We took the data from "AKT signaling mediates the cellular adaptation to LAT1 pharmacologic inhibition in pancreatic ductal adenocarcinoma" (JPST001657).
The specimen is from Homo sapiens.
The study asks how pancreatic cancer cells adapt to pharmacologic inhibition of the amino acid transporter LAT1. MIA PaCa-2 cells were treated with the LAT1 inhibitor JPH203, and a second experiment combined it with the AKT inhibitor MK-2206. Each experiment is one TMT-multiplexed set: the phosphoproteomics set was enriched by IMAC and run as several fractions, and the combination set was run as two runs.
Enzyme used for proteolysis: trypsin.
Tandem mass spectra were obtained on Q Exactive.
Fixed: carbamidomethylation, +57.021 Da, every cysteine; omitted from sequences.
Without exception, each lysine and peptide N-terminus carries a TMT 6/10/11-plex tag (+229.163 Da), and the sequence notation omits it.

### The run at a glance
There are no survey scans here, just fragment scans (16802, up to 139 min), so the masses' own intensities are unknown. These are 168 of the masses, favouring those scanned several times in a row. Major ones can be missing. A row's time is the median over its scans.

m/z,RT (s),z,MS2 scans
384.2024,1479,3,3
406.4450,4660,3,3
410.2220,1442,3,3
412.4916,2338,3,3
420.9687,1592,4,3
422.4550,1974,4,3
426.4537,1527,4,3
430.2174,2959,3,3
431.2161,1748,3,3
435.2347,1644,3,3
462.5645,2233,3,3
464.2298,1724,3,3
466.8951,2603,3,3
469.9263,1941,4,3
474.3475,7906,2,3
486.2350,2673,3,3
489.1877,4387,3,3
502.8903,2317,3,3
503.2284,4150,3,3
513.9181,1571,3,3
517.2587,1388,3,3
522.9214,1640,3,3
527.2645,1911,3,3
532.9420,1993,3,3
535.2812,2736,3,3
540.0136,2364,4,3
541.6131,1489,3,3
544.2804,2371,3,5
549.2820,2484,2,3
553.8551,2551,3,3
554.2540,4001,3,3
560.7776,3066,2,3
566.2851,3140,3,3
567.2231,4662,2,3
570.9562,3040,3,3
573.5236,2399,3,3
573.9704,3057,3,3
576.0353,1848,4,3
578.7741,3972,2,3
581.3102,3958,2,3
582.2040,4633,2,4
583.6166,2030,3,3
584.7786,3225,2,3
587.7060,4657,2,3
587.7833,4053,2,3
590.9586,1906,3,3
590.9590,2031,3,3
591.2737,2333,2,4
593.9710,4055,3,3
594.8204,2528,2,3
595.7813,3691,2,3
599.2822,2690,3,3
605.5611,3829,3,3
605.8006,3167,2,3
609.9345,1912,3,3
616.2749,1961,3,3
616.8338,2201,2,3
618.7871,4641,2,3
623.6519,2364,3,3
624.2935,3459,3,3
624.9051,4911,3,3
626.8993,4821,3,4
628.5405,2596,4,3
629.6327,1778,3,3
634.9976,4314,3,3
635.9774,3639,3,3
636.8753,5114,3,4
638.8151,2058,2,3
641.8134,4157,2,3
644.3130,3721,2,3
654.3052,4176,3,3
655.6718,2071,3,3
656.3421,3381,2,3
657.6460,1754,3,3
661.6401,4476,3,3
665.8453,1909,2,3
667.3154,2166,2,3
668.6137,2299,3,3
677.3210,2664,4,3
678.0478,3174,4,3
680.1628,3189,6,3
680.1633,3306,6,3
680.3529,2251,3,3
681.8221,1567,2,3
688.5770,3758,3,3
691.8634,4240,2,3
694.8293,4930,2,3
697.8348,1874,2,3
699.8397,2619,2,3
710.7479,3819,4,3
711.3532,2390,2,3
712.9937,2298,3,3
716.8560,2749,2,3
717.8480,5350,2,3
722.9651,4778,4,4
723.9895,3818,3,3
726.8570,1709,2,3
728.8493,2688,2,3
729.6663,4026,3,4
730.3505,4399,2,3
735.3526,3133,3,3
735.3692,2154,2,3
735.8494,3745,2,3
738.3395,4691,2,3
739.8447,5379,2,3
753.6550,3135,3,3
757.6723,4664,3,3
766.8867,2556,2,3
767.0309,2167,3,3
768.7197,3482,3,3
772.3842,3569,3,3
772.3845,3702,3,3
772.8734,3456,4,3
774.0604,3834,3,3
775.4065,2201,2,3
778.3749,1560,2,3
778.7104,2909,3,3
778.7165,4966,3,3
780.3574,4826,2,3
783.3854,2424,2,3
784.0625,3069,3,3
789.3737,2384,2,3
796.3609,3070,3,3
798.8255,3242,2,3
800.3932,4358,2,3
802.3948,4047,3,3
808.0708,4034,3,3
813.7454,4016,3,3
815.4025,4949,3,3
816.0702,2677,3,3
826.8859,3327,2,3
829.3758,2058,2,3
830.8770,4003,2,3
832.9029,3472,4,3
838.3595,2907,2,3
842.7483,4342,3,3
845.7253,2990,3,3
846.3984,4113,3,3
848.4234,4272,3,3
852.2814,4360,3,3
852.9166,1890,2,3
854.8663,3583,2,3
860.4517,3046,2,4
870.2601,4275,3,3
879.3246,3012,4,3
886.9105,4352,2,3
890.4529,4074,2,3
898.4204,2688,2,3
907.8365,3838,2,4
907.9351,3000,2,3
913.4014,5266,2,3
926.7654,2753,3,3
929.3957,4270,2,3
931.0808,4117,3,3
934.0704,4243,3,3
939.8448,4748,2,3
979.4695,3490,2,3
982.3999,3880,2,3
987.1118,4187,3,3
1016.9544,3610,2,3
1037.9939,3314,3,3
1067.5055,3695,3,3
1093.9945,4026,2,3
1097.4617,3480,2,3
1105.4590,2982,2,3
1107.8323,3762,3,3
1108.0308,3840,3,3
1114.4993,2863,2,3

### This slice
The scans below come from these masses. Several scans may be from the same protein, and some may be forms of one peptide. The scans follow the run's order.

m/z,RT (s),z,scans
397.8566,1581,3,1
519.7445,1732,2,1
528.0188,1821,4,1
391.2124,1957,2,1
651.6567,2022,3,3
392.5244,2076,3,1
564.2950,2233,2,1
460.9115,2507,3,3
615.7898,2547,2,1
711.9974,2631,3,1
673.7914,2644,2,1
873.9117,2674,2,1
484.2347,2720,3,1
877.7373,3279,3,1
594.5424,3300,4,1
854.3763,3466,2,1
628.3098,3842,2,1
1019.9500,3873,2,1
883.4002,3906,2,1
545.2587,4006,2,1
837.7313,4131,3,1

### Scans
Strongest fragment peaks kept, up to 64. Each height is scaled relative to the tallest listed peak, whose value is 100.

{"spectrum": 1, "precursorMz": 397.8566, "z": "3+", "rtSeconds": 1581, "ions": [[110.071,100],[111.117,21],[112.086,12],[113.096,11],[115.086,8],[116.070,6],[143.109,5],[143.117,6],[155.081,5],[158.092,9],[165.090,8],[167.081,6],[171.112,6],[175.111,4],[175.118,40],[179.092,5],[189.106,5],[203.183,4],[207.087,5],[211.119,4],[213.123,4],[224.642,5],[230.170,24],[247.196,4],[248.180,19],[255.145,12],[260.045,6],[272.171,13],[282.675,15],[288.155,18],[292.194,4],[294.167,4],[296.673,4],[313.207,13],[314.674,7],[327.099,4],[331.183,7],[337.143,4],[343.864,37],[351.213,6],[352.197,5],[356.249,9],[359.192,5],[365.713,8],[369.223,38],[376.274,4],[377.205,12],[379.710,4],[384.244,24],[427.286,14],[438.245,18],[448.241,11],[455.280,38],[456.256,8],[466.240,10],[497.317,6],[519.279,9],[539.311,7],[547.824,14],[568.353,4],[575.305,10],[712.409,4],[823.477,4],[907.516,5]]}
Interpreted peaks: 175.12: y1 +R | 272.17: y2 +P | 369.22: y3 +P | 337.14: y5++ +HS(ph) | 377.21: b1 +M(ox) | 448.24: b2 +A | 519.28: b3 +A | 158.09: y1-NH3 | 255.15: y2-NH3 | 351.21: y3-H2O | 352.20: y3-NH3 | 438.25: y4-H3PO4 | 575.31: y5-H3PO4 | 288.16: y5-H3PO4++ | 359.19: y7-H3PO4++ | 384.24: b2-CH4SO | 455.28: b3-CH4SO | 110.07: imm. H | 112.09: imm. R-NH3 | 230.17: intact tag
Best hit: M(ox)AAHS(ph)PPR [0.99]
From: Protein tweety homolog 2 (TTYH2, Q9BSA4)

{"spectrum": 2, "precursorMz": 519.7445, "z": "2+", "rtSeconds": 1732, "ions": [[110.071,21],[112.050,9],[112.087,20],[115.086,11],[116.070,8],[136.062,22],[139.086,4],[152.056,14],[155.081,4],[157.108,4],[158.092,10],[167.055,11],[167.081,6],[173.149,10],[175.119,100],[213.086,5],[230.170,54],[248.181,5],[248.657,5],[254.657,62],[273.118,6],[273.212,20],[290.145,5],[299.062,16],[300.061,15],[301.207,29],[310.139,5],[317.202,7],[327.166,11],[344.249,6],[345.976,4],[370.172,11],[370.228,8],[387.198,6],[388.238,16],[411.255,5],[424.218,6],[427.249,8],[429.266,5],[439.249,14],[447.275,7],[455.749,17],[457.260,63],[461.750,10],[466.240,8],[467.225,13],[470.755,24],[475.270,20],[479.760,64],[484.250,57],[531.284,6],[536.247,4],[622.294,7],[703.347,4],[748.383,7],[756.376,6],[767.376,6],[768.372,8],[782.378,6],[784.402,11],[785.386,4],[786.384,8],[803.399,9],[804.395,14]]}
Interpreted peaks: 175.12: y1 +R | 290.15: y2 +D | 387.20: y3 +P | 484.25: y4 +P | 301.21: b1 +A | 388.24: b2 +S | 157.11: y1-H2O | 158.09: y1-NH3 | 273.12: y2-NH3 | 370.17: y3-NH3 | 466.24: y4-H2O | 467.23: y4-NH3 | 370.23: b2-H2O | 457.26: b3-H3PO4 | 273.21: a1 | 470.76: precursor-H3PO4++ | 310.14: int(PPD) | 112.09: imm. R-NH3 | 230.17: intact tag
Best hit: ASS(ph)PPDR [0.98]
From: Arginine and glutamate-rich protein 1 (ARGLU1, Q9NWB6)

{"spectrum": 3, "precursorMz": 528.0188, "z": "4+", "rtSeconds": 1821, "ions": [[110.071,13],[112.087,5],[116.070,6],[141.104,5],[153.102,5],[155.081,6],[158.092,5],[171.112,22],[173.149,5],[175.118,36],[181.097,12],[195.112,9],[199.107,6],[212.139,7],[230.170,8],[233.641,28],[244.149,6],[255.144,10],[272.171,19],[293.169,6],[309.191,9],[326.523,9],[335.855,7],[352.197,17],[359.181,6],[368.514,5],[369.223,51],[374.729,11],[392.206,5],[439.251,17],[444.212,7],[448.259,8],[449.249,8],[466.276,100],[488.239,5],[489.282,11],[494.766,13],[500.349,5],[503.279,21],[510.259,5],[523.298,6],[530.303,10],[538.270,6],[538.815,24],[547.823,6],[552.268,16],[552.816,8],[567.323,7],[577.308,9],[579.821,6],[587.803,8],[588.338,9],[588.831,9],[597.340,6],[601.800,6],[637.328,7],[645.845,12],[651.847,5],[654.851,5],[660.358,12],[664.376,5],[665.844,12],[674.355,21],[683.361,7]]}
Interpreted peaks: 175.12: y1 +R | 272.17: y2 +P | 369.22: y3 +P | 466.28: y4 +P | 233.64: y4++ | 567.32: y5 +T | 664.38: y6 +P | 488.24: b5++ | 552.27: b6++ +Q | 368.51: b6+++ | 601.80: b7++ +V | 158.09: y1-NH3 | 255.14: y2-NH3 | 352.20: y3-NH3 | 449.25: y4-NH3 | 494.77: y10-H2O++ | 374.73: b4-H3PO4++ | 439.25: b5-H3PO4++ | 503.28: b6-H3PO4++ | 552.82: b7-H3PO4++ | 588.34: b8-H3PO4++ | 645.85: b9-H3PO4++ | 674.36: b10-H3PO4++ | 155.08: int(GP) | 171.11: int(VA) | 181.10: int(PT-H2O) | 195.11: int(PP) | 199.11: int(PT) | 110.07: imm. H | 112.09: imm. R-NH3 | 230.17: intact tag
Best hit: RRHS(ph)EQVAN(deam)GPTPPPR [0.90]
From: Protein FAM83G (FAM83G, A6ND36)

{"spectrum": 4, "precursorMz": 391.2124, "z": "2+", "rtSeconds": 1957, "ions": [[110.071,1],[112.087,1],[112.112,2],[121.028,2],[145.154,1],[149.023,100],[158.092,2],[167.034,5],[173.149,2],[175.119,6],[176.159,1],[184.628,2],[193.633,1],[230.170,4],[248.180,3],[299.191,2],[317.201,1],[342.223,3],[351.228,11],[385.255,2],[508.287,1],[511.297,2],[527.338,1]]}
Interpreted peaks: none made
Best hit: unassigned

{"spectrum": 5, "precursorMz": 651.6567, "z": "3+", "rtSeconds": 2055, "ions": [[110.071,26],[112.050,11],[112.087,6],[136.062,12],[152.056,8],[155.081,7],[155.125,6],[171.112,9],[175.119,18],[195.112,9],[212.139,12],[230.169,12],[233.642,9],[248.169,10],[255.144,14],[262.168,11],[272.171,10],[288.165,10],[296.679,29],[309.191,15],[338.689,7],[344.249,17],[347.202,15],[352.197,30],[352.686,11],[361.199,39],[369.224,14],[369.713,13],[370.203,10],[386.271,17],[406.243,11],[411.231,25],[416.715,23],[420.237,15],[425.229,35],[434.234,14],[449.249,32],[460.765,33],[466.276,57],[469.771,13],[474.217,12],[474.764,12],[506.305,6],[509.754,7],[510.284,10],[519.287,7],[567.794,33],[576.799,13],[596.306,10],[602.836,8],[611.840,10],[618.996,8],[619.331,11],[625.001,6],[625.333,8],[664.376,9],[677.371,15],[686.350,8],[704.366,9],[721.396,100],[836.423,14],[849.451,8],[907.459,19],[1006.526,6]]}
Interpreted peaks: 175.12: y1 +R | 272.17: y2 +P | 369.22: y3 +P | 466.28: y4 +P | 233.64: y4++ | 664.38: y6 +PT | 721.40: y7 +G | 361.20: y7++ | 386.27: b1 +R | 262.17: b2++ +H | 474.22: b5++ +S(ph)EQ | 255.14: y2-NH3 | 352.20: y3-NH3 | 449.25: y4-NH3 | 704.37: y7-NH3 | 352.69: y7-NH3++ | 506.31: b2-NH3 | 296.68: b3-H3PO4++ | 849.45: b5-H3PO4 | 425.23: b5-H3PO4++ | 474.76: b6-H3PO4++ | 510.28: b7-H3PO4++ | 155.08: int(GP) | 171.11: int(VA) | 195.11: int(PP) | 110.07: imm. H | 112.09: imm. R-NH3 | 230.17: intact tag
Best hit: RHS(ph)EQVANGPTPPPR with an M+1 precursor [0.90]
From: Protein FAM83G (FAM83G, A6ND36)

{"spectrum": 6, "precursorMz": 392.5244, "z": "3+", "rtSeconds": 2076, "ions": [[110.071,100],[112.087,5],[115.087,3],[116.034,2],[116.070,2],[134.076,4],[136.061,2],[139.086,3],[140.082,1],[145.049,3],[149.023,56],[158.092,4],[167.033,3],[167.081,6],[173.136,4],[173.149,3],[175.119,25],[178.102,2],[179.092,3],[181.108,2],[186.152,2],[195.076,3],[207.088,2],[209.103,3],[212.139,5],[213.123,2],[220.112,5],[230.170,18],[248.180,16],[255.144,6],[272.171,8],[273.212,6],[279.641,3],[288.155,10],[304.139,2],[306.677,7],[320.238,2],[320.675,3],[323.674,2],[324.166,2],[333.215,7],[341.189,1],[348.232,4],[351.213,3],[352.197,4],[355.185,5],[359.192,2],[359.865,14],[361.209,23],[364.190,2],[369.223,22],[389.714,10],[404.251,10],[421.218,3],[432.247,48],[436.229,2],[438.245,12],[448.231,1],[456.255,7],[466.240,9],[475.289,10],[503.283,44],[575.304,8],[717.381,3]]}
Against scan 1, the neutral mass is about 16.00 Da lighter. The peaks in common include scan 1's y1, y2 and y3. Moved by the same mass: scan 1's b1 to 361.21, b2 to 432.25, b3 to 503.28.
Interpreted peaks: 175.12: y1 +R | 272.17: y2 +P | 369.22: y3 +P | 361.21: b1 +M | 432.25: b2 +A | 503.28: b3 +A | 320.68: b4++ +H | 158.09: y1-NH3 | 255.14: y2-NH3 | 351.21: y3-H2O | 352.20: y3-NH3 | 438.25: y4-H3PO4 | 575.30: y5-H3PO4 | 288.16: y5-H3PO4++ | 323.67: y6-H3PO4++ | 717.38: y7-H3PO4 | 359.19: y7-H3PO4++ | 355.19: b5-H3PO4++ | 333.22: a1 | 404.25: a2 | 475.29: a3 | 359.87: precursor-H3PO4+++ | 181.11: int(AH-CO) | 209.10: int(AH) | 110.07: imm. H | 112.09: imm. R-NH3 | 230.17: intact tag
Best hit: MAAHS(ph)PPR [0.99]
From: Protein tweety homolog 2 (TTYH2, Q9BSA4)

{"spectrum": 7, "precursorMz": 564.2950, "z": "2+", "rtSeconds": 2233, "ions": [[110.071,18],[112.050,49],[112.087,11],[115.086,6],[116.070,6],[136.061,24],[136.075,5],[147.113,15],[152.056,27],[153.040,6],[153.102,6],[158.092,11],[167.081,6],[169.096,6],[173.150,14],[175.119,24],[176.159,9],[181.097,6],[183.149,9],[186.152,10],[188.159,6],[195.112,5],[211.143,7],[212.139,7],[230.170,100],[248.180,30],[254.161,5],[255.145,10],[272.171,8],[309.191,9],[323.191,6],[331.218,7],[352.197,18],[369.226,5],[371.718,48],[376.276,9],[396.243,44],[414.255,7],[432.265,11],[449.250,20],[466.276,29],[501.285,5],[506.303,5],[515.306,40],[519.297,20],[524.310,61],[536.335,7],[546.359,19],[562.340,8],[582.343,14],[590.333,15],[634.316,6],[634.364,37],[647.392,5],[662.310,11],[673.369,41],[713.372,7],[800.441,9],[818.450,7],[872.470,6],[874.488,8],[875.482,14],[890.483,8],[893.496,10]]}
Interpreted peaks: 175.12: y1 +R | 272.17: y2 +P | 369.23: y3 +P | 466.28: y4 +P | 662.31: b4 | 158.09: y1-NH3 | 254.16: y2-H2O | 255.15: y2-NH3 | 352.20: y3-NH3 | 449.25: y4-NH3 | 634.32: a4 | 515.31: precursor-H3PO4++ | 112.09: imm. R-NH3 | 230.17: intact tag
Best hit: T(ph)PGPPPPR [0.65] or none of these [0.35]
From: Isoform 2 of Diacylglycerol kinase zeta (DGKZ, Q13574-1), if the peptide is right

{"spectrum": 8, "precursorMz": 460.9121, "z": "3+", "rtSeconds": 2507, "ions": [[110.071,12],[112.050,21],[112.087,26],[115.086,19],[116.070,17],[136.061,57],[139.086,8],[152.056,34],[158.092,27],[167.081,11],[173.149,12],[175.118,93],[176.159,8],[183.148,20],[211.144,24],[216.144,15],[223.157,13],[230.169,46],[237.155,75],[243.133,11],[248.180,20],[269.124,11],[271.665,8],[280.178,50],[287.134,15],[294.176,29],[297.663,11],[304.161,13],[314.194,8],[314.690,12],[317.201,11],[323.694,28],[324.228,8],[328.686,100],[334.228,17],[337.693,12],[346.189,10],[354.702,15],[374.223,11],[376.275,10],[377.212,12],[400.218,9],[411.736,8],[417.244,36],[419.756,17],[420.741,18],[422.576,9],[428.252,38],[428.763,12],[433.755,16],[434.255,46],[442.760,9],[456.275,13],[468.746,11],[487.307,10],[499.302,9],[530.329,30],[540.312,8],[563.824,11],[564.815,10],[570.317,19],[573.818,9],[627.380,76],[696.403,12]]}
Interpreted peaks: 175.12: y1 +R | 304.16: y2 +E | 417.24: y3 +L | 530.33: y4 +L | 627.38: y5 +P | 314.19: y5++ | 317.20: b1 +S | 237.16: b2++ +R | 294.18: b3++ +N | 158.09: y1-NH3 | 287.13: y2-NH3 | 400.22: y3-NH3 | 696.40: y6-H3PO4 | 456.28: b2-NH3 | 570.32: b3-NH3 | 328.69: b4-H3PO4++ | 377.21: b5-H3PO4++ | 433.76: b6-H3PO4++ | 428.25: precursor-H3PO4+++ | 183.15: int(PL-CO) | 211.14: int(PL) | 243.13: int(LE) | 324.23: int(PLL) | 112.09: imm. R-NH3 | 230.17: intact tag
Best hit: SRNS(ph)PLLER [0.99]
From: Serine/threonine-protein kinase MARK2 (MARK2, Q7KZI7)

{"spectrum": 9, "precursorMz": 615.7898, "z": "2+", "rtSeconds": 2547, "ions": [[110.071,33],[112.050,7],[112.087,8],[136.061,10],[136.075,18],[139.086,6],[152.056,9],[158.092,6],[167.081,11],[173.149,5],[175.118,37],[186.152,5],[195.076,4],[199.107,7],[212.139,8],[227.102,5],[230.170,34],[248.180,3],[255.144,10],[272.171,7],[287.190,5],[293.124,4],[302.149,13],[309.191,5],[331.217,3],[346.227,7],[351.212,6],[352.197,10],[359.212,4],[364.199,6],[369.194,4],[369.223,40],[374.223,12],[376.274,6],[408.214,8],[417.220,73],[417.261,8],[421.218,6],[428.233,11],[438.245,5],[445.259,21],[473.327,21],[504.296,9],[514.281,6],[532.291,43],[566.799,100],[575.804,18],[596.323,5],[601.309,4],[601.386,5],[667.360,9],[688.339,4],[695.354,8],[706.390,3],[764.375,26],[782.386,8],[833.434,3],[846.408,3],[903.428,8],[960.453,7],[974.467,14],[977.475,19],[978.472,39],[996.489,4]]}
Interpreted peaks: 175.12: y1 +R | 272.17: y2 +P | 369.22: y3 +P | 287.19: b1 +G | 374.22: b2 +S | 445.26: b3 +A | 532.29: b4 +S | 695.35: b5 +Y | 158.09: y1-NH3 | 255.14: y2-NH3 | 351.21: y3-H2O | 352.20: y3-NH3 | 438.25: y4-H3PO4 | 601.31: y5-H3PO4 | 688.34: y6-H3PO4 | 846.41: y8-H3PO4 | 514.28: b4-H2O | 764.38: b6-H3PO4 | 346.23: a2 | 417.26: a3 | 504.30: a4 | 667.36: a5 | 566.80: precursor-H3PO4++ | 112.09: imm. R-NH3 | 136.08: imm. Y | 230.17: intact tag
Best hit: GSASYS(ph)PPR [0.99]
From: Protein POLR1D, isoform 2 (POLR1D, P0DPB5)

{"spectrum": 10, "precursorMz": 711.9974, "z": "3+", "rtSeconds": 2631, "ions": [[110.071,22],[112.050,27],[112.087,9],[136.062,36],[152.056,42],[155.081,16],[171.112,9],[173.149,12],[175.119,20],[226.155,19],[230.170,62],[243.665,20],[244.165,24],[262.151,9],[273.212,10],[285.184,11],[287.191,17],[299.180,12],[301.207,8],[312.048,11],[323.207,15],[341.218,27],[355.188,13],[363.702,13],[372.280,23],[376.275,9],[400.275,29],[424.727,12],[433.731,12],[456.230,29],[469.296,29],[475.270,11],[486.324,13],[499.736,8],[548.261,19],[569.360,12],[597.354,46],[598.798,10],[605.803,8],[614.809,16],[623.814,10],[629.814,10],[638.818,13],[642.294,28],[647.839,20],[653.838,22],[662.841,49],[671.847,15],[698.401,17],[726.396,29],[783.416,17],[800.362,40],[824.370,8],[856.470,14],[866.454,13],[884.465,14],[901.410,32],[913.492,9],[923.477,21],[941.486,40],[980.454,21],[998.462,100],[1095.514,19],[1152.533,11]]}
Interpreted peaks: 175.12: y1 +R | 262.15: y2 +S | 456.23: y4 +GH | 642.29: y6 +GE | 800.36: y8 +SA | 901.41: y9 +T | 998.46: y10 +P | 499.74: y10++ | 1095.51: y11 +P | 548.26: y11++ | 1152.53: y12 +G | 287.19: b1 +G | 400.28: b2 +L | 824.37: b5 +S(ph)QE | 469.30: b3-H3PO4 | 597.35: b4-H3PO4 | 726.40: b5-H3PO4 | 783.42: b6-H3PO4 | 884.47: b7-H3PO4 | 941.49: b8-H3PO4 | 372.28: a2 | 155.08: int(GP) | 110.07: imm. H | 112.09: imm. R-NH3 | 230.17: intact tag
Best hit: GLS(ph)QEGTGPPTSAGEGHSR [0.99]
From: E3 ubiquitin-protein ligase RNF213 (RNF213, Q63HN8)

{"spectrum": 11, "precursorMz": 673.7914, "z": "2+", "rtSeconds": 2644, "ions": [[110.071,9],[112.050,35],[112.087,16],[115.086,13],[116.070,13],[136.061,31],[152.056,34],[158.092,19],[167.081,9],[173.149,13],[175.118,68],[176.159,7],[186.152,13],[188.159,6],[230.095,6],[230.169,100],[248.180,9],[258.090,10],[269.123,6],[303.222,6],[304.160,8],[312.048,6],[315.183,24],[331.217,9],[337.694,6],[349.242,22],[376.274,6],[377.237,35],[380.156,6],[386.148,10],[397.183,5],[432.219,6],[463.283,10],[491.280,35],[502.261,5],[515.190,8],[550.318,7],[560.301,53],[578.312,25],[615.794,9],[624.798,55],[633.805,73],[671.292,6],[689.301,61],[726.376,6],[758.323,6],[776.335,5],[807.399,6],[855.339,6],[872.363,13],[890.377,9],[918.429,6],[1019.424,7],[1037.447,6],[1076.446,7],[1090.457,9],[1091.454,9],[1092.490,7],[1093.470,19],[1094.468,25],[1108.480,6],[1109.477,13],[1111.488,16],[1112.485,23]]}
Interpreted peaks: 175.12: y1 +R | 304.16: y2 +E | 432.22: y3 +Q | 689.30: y5 +PC | 377.24: b1 +F | 491.28: b2 +N | 158.09: y1-NH3 | 671.29: y5-H2O | 758.32: y6-H3PO4 | 872.36: y7-H3PO4 | 560.30: b3-H3PO4 | 349.24: a1 | 463.28: a2 | 624.80: precursor-H3PO4++ | 386.15: int(PCQ) | 515.19: int(PCQE) | 112.09: imm. R-NH3 | 230.17: intact tag
Best hit: FNS(ph)PCQER [0.99]
From: Inactive histone-lysine N-methyltransferase 2E (KMT2E, Q8IZD2)

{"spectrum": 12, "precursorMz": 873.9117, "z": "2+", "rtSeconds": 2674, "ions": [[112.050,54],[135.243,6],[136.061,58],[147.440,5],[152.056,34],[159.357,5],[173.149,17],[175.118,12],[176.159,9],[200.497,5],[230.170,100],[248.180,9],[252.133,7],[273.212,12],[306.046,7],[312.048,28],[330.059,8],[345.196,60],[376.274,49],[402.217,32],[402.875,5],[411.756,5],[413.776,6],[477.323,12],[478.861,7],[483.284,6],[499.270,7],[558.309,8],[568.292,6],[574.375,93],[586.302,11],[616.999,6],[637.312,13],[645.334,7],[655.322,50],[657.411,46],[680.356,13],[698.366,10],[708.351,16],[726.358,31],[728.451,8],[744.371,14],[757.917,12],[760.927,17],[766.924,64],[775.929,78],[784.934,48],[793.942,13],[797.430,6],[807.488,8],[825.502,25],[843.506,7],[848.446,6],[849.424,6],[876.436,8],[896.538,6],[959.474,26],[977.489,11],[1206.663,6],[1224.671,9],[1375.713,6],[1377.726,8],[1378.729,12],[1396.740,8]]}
Interpreted peaks: 376.27: y1 +K | 477.32: y2 +T | 574.38: y3 +P | 345.20: b1 +D | 402.22: b2 +G | 499.27: b3 +P | 586.30: b4 +S | 657.41: y4-H3PO4 | 728.45: y5-H3PO4 | 825.50: y6-H3PO4 | 896.54: y7-H3PO4 | 977.49: y7-NH3 | 568.29: b4-H2O | 655.32: b5-H3PO4 | 726.36: b6-H3PO4 | 558.31: a4 | 230.17: intact tag
Best hit: DGPSS(ph)APAT(ph)PTK [0.95]
From: Deubiquitinating protein VCPIP1 (VCPIP1, Q96JH7)

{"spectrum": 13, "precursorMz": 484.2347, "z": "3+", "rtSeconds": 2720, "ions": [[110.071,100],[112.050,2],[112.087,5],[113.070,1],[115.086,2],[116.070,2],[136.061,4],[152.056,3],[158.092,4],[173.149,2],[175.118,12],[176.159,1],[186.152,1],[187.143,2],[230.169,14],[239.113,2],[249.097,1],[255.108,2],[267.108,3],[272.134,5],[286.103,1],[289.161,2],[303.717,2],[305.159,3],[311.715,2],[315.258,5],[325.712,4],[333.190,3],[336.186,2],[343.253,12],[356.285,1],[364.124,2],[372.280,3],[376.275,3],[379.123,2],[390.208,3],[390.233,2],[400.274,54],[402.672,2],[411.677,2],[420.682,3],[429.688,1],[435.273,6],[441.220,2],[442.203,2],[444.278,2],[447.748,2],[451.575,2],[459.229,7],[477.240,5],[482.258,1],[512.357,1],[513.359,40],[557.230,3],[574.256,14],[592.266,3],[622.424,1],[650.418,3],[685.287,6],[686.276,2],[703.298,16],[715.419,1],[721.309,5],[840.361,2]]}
Interpreted peaks: 175.12: y1 +R | 289.16: y2 +N | 390.21: y3 +T | 343.25: b1 +L | 400.27: b2 +G | 513.36: b3 +I | 650.42: b4 +H | 325.71: b4++ | 390.23: b5++ +E | 447.75: b6++ +D | 158.09: y1-NH3 | 272.13: y2-NH3 | 459.23: y4-H3PO4 | 574.26: y5-H3PO4 | 703.30: y6-H3PO4 | 840.36: y7-H3PO4 | 420.68: y7-H3PO4++ | 482.26: b7-H3PO4++ | 315.26: a1 | 372.28: a2 | 622.42: a4 | 451.58: precursor-H3PO4+++ | 239.11: int(HE-CO) | 249.10: int(HE-H2O) | 267.11: int(HE) | 110.07: imm. H | 112.09: imm. R-NH3 | 230.17: intact tag
Best hit: LGIHEDS(ph)TNR [0.98]
From: Heat shock protein HSP 90-beta (HSP90AB1, P08238)

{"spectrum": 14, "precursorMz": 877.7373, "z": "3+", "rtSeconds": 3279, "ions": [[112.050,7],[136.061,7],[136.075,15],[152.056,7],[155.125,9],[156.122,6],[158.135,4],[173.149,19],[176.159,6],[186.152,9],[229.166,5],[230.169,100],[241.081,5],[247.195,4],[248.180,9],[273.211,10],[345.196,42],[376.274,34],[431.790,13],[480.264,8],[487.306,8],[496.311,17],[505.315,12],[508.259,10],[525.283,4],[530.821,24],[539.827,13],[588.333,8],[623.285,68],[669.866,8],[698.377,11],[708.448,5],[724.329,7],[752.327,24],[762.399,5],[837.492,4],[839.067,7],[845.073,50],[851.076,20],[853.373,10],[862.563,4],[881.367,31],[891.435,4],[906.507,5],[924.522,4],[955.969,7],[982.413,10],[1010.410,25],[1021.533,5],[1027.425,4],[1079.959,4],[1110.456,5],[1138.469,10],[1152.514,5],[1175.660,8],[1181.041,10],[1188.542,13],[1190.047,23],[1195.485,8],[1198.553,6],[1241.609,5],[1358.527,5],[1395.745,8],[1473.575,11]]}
Interpreted peaks: 376.27: y1 +K | 505.32: y2 +E | 431.79: y3++ +K | 496.31: y4++ +E | 345.20: b1 +D | 508.26: b2 +Y | 623.29: b3 +D | 752.33: b4 +E | 881.37: b5 +E | 1010.41: b6 +E | 1138.47: b7 +Q | 1195.49: b8 +G | 1473.58: b10 +YD | 487.31: y2-H2O | 530.82: y5-H3PO4++ | 1175.66: y6-H3PO4 | 588.33: y6-H3PO4++ | 669.87: y7-H3PO4++ | 1395.75: y8-H3PO4 | 698.38: y8-H3PO4++ | 762.40: y9-H3PO4++ | 955.97: y12-H3PO4++ | 480.26: a2 | 724.33: a4 | 853.37: a5 | 982.41: a6 | 845.07: precursor-H3PO4+++ | 136.08: imm. Y | 230.17: intact tag
Best hit: DYDEEEQGYDS(ph)EKEK [0.99]
From: Serine/arginine-rich splicing factor 11 (SRSF11, Q05519)

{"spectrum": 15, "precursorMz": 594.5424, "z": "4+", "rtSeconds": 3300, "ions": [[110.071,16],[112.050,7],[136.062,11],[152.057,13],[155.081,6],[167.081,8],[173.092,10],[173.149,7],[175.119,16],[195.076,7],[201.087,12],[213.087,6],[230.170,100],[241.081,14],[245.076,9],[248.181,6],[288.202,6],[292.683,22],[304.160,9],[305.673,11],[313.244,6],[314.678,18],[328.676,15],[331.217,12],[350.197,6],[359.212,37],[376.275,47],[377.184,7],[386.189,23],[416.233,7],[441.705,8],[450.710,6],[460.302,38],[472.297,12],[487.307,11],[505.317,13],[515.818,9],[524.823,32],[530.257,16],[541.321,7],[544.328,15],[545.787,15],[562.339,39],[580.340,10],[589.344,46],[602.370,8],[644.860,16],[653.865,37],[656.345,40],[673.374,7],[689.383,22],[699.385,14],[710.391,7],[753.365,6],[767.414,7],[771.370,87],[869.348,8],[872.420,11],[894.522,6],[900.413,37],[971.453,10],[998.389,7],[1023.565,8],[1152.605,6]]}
Interpreted peaks: 376.28: y1 +K | 505.32: y2 +E | 562.34: y3 +G | 460.30: y4++ +K | 524.82: y5++ +E | 589.34: y6++ +E | 653.87: y7++ +E | 689.38: y8++ +A | 359.21: b1 +E | 472.30: b2 +I | 869.35: b5 +S(ph)DD | 998.39: b6 +E | 487.31: y2-H2O | 544.33: y3-H2O | 515.82: y5-H2O++ | 580.34: y6-H2O++ | 644.86: y7-H2O++ | 541.32: b3-H3PO4 | 656.35: b4-H3PO4 | 771.37: b5-H3PO4 | 900.41: b6-H3PO4 | 971.45: b7-H3PO4 | 331.22: a1 | 173.09: int(EA-CO) | 201.09: int(EA) | 245.08: int(DE) | 673.37: int(EEKG) | 230.17: intact tag
Best hit: EIS(ph)DDEAEEEKGEK [0.99]
From: Heat shock protein HSP 90-beta (HSP90AB1, P08238) (or a close relative)

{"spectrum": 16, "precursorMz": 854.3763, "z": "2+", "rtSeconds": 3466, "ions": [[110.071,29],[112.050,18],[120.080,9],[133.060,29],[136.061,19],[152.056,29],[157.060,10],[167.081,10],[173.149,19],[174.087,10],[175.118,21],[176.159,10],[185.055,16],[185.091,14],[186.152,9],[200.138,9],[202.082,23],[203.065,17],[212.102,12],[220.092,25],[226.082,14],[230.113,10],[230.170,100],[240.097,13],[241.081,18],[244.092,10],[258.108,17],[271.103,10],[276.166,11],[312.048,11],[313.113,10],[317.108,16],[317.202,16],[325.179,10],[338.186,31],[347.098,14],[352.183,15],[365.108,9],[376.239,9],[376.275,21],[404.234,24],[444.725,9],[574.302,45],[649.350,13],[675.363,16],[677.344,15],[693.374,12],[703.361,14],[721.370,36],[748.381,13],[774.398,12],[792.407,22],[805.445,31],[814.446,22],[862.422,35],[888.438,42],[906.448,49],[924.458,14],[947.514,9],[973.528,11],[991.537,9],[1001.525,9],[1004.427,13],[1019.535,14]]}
Interpreted peaks: 133.06: y1 +N | 220.09: y2 +S | 317.20: b1 +S | 404.23: b2 +S | 1004.43: b7 | 202.08: y2-H2O | 203.07: y2-NH3 | 317.11: y3-NH3 | 574.30: b4-H3PO4 | 721.37: b5-H3PO4 | 792.41: b6-H3PO4 | 906.45: b7-H3PO4 | 1019.54: b8-H3PO4 | 376.24: a2 | 120.08: imm. F | 230.17: intact tag
Best hit: SSTS(ph)FANIQENSN [0.65] or SST(ph)SFANIQENSN [0.35]
From: Osteopetrosis-associated transmembrane protein 1 (OSTM1, Q86WC4)

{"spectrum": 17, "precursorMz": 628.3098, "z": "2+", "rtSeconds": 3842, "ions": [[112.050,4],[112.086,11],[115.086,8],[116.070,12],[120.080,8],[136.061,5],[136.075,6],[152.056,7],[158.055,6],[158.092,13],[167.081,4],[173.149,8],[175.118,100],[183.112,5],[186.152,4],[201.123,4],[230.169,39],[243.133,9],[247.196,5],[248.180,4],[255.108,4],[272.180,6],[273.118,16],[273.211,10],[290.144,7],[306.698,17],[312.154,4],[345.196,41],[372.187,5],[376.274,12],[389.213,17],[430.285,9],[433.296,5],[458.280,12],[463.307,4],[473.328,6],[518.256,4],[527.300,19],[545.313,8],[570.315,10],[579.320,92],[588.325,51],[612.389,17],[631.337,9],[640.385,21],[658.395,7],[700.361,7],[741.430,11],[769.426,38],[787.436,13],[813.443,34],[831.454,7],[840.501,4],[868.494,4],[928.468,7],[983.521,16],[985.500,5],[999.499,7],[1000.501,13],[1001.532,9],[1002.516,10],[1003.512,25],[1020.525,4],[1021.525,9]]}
Interpreted peaks: 175.12: y1 +R | 290.14: y2 +D | 389.21: y3 +V | 518.26: y4 +E | 631.34: y5 +L | 345.20: b1 +D | 458.28: b2 +L | 158.09: y1-NH3 | 273.12: y2-NH3 | 372.19: y3-NH3 | 700.36: y6-H3PO4 | 813.44: y7-H3PO4 | 527.30: b3-H3PO4 | 640.39: b4-H3PO4 | 769.43: b5-H3PO4 | 868.49: b6-H3PO4 | 983.52: b7-H3PO4 | 430.29: a2 | 579.32: precursor-H3PO4++ | 243.13: int(LE) | 112.09: imm. R-NH3 | 230.17: intact tag
Best hit: DLS(ph)LEVDR [0.99]
From: E3 ubiquitin-protein ligase UBR5 (UBR5, O95071)

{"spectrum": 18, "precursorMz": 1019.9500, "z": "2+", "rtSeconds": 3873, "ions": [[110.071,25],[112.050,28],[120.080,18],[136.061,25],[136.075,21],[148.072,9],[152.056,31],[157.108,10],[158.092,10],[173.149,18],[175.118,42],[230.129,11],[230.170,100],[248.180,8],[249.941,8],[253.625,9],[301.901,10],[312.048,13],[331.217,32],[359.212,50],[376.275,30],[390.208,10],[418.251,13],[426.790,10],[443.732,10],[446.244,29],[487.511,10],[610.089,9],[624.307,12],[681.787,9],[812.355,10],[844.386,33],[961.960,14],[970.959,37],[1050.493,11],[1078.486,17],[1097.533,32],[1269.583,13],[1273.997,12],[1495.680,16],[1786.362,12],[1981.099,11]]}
Interpreted peaks: 175.12: y1 +R | 390.21: y4 +ASG | 624.31: y6 +AY | 359.21: b1 +E | 446.24: b2 +S | 844.39: b6 | 1078.49: b8 +SF | 157.11: y1-H2O | 158.09: y1-NH3 | 1097.53: y11-H3PO4 | 1269.58: y13-H3PO4 | 1495.68: y15-H3PO4 | 331.22: a1 | 418.25: a2 | 1050.49: a8 | 970.96: precursor-H3PO4++ | 120.08: imm. F | 136.08: imm. Y | 230.17: intact tag
Best hit: ESPEGDSFVAS(ph)AYASGR [0.90] or ESPEGDS(ph)FVASAYASGR [0.05]
From: Protein naked cuticle homolog 2 (NKD2, Q969F2)

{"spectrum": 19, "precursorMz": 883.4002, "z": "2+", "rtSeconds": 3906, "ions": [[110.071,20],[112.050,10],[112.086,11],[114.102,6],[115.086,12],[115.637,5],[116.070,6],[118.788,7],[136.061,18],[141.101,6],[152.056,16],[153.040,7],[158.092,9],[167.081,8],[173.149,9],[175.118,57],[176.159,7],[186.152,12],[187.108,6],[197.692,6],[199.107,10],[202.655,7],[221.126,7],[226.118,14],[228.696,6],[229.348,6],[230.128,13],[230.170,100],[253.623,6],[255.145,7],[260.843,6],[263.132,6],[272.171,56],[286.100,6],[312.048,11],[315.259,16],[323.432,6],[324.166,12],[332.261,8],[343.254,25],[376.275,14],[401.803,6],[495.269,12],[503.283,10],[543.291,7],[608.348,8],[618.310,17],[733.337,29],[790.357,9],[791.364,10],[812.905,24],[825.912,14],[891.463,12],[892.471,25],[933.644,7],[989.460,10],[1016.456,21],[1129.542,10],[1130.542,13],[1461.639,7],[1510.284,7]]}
Interpreted peaks: none made
Best hit: unidentified

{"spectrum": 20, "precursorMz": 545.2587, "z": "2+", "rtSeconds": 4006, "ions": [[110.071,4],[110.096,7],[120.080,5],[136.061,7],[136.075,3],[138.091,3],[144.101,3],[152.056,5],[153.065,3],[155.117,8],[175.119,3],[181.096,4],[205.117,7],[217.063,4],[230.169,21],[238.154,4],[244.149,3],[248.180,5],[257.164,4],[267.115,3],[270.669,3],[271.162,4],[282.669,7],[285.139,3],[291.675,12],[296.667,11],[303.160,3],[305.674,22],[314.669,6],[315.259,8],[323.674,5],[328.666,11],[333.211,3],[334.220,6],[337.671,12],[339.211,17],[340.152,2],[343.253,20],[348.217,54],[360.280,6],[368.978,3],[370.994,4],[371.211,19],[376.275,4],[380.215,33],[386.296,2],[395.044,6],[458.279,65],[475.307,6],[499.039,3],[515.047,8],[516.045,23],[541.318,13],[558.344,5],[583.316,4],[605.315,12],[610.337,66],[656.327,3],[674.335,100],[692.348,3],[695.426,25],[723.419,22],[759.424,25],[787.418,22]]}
Interpreted peaks: 205.12: y2 +VS | 343.25: b1 +L | 458.28: b2 +D | 605.32: b3 +M(ox) | 541.32: b3-CH4SO | 674.34: b4-H3PO4 | 787.42: b5-H3PO4 | 315.26: a1 | 230.17: intact tag
Best hit: LDM(ox)S(ph)LVS [0.95]
From: Centromere protein O (CENPO, Q9BU64)

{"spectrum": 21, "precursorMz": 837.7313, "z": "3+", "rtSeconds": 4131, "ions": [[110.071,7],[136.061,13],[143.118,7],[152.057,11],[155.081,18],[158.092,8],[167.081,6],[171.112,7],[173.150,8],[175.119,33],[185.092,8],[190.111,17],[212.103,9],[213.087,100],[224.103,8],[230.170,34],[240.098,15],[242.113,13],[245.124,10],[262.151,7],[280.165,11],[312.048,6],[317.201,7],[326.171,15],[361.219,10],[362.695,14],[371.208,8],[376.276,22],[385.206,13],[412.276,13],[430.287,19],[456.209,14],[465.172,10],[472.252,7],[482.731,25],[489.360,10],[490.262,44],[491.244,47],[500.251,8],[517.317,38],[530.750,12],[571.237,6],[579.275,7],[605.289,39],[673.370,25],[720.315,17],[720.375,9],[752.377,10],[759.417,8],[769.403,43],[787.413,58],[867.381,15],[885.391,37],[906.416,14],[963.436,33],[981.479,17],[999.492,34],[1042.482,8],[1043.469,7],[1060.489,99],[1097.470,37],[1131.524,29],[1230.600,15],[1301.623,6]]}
Interpreted peaks: 175.12: y1 +R | 262.15: y2 +S | 361.22: y3 +V | 490.26: y4 +E | 605.29: y5 +D | 720.32: y6 +D | 906.42: y8 +SV | 963.44: y9 +G | 1060.49: y10 +P | 530.75: y10++ | 1131.52: y11 +A | 1230.60: y12 +V | 1301.62: y13 +A | 317.20: b1 +S | 430.29: b2 +I | 517.32: b3 +S | 885.39: b6 +S(ph)SN | 1097.47: b8 +PD | 158.09: y1-NH3 | 245.12: y2-NH3 | 472.25: y4-H2O | 1042.48: y10-H2O | 1043.47: y10-NH3 | 412.28: b2-H2O | 673.37: b5-H3PO4 | 787.41: b6-H3PO4 | 867.38: b6-H2O | 999.49: b8-H3PO4 | 143.12: int(AV-CO) | 155.08: int(PG) | 171.11: int(AV) | 185.09: int(PD-CO) | 212.10: int(NP) | 213.09: int(PD) | 224.10: int(PGS-H2O) | 242.11: int(PGS) | 326.17: int(PDL) | 456.21: int(PGSVD) | 571.24: int(PGSVDD) | 230.17: intact tag
Best hit: SISS(ph)SNPDLAVAPGSVDDEVSR [0.80] or SISSS(ph)NPDLAVAPGSVDDEVSR [0.15]
From: Dedicator of cytokinesis protein 6 (DOCK6, Q96HP0)

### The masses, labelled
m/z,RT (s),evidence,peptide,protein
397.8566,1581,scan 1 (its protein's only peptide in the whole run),M(ox)AAHS(ph)PPR,TTYH2 (rests on one peptide)
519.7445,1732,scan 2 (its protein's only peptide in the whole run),ASS(ph)PPDR,ARGLU1 (rests on one peptide)
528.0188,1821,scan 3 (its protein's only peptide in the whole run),RRHS(ph)EQVAN(deam)GPTPPPR,FAM83G (rests on one peptide)
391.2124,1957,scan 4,unknown,-
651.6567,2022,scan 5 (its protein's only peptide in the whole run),RHS(ph)EQVANGPTPPPR with an M+1 precursor,FAM83G (rests on one peptide)
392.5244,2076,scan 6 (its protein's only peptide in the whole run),MAAHS(ph)PPR,TTYH2 (rests on one peptide)
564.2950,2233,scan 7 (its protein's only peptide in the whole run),T(ph)PGPPPPR (uncertain),"DGKZ, if the peptide is right (rests on one peptide)"
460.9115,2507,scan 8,SRNS(ph)PLLER,MARK2
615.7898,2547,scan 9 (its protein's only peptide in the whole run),GSASYS(ph)PPR,POLR1D (rests on one peptide)
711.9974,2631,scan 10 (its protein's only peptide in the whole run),GLS(ph)QEGTGPPTSAGEGHSR,RNF213 (rests on one peptide)
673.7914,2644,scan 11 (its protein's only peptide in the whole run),FNS(ph)PCQER,KMT2E (rests on one peptide)
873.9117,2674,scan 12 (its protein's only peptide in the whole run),DGPSS(ph)APAT(ph)PTK,VCPIP1 (rests on one peptide)
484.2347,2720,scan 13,LGIHEDS(ph)TNR,HSP90AB1
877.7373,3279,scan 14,DYDEEEQGYDS(ph)EKEK,SRSF11
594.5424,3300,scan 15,EIS(ph)DDEAEEEKGEK,HSP90AB1 (or a close relative)
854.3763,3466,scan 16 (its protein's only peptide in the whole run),SSTS(ph)FANIQENSN (site uncertain),OSTM1 (rests on one peptide)
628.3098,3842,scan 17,DLS(ph)LEVDR,UBR5
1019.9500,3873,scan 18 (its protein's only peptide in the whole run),ESPEGDSFVAS(ph)AYASGR (site uncertain),NKD2 (rests on one peptide)
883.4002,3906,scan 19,unknown,-
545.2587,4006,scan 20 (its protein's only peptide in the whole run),LDM(ox)S(ph)LVS,CENPO (rests on one peptide)
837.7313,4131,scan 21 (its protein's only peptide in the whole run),SISS(ph)SNPDLAVAPGSVDDEVSR (site uncertain),DOCK6 (rests on one peptide)

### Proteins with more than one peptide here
- Scans 3 and 5: 2 peptides of Protein FAM83G (FAM83G, A6ND36). These scans cover residues 631-646 of its 823 residues.
- Scans 13 and 15: 2 peptides of Heat shock protein HSP 90-beta (HSP90AB1, P08238). These scans cover residues 224-237 and 439-448 of its 724 residues. 1 of the peptides could also come from a close relative.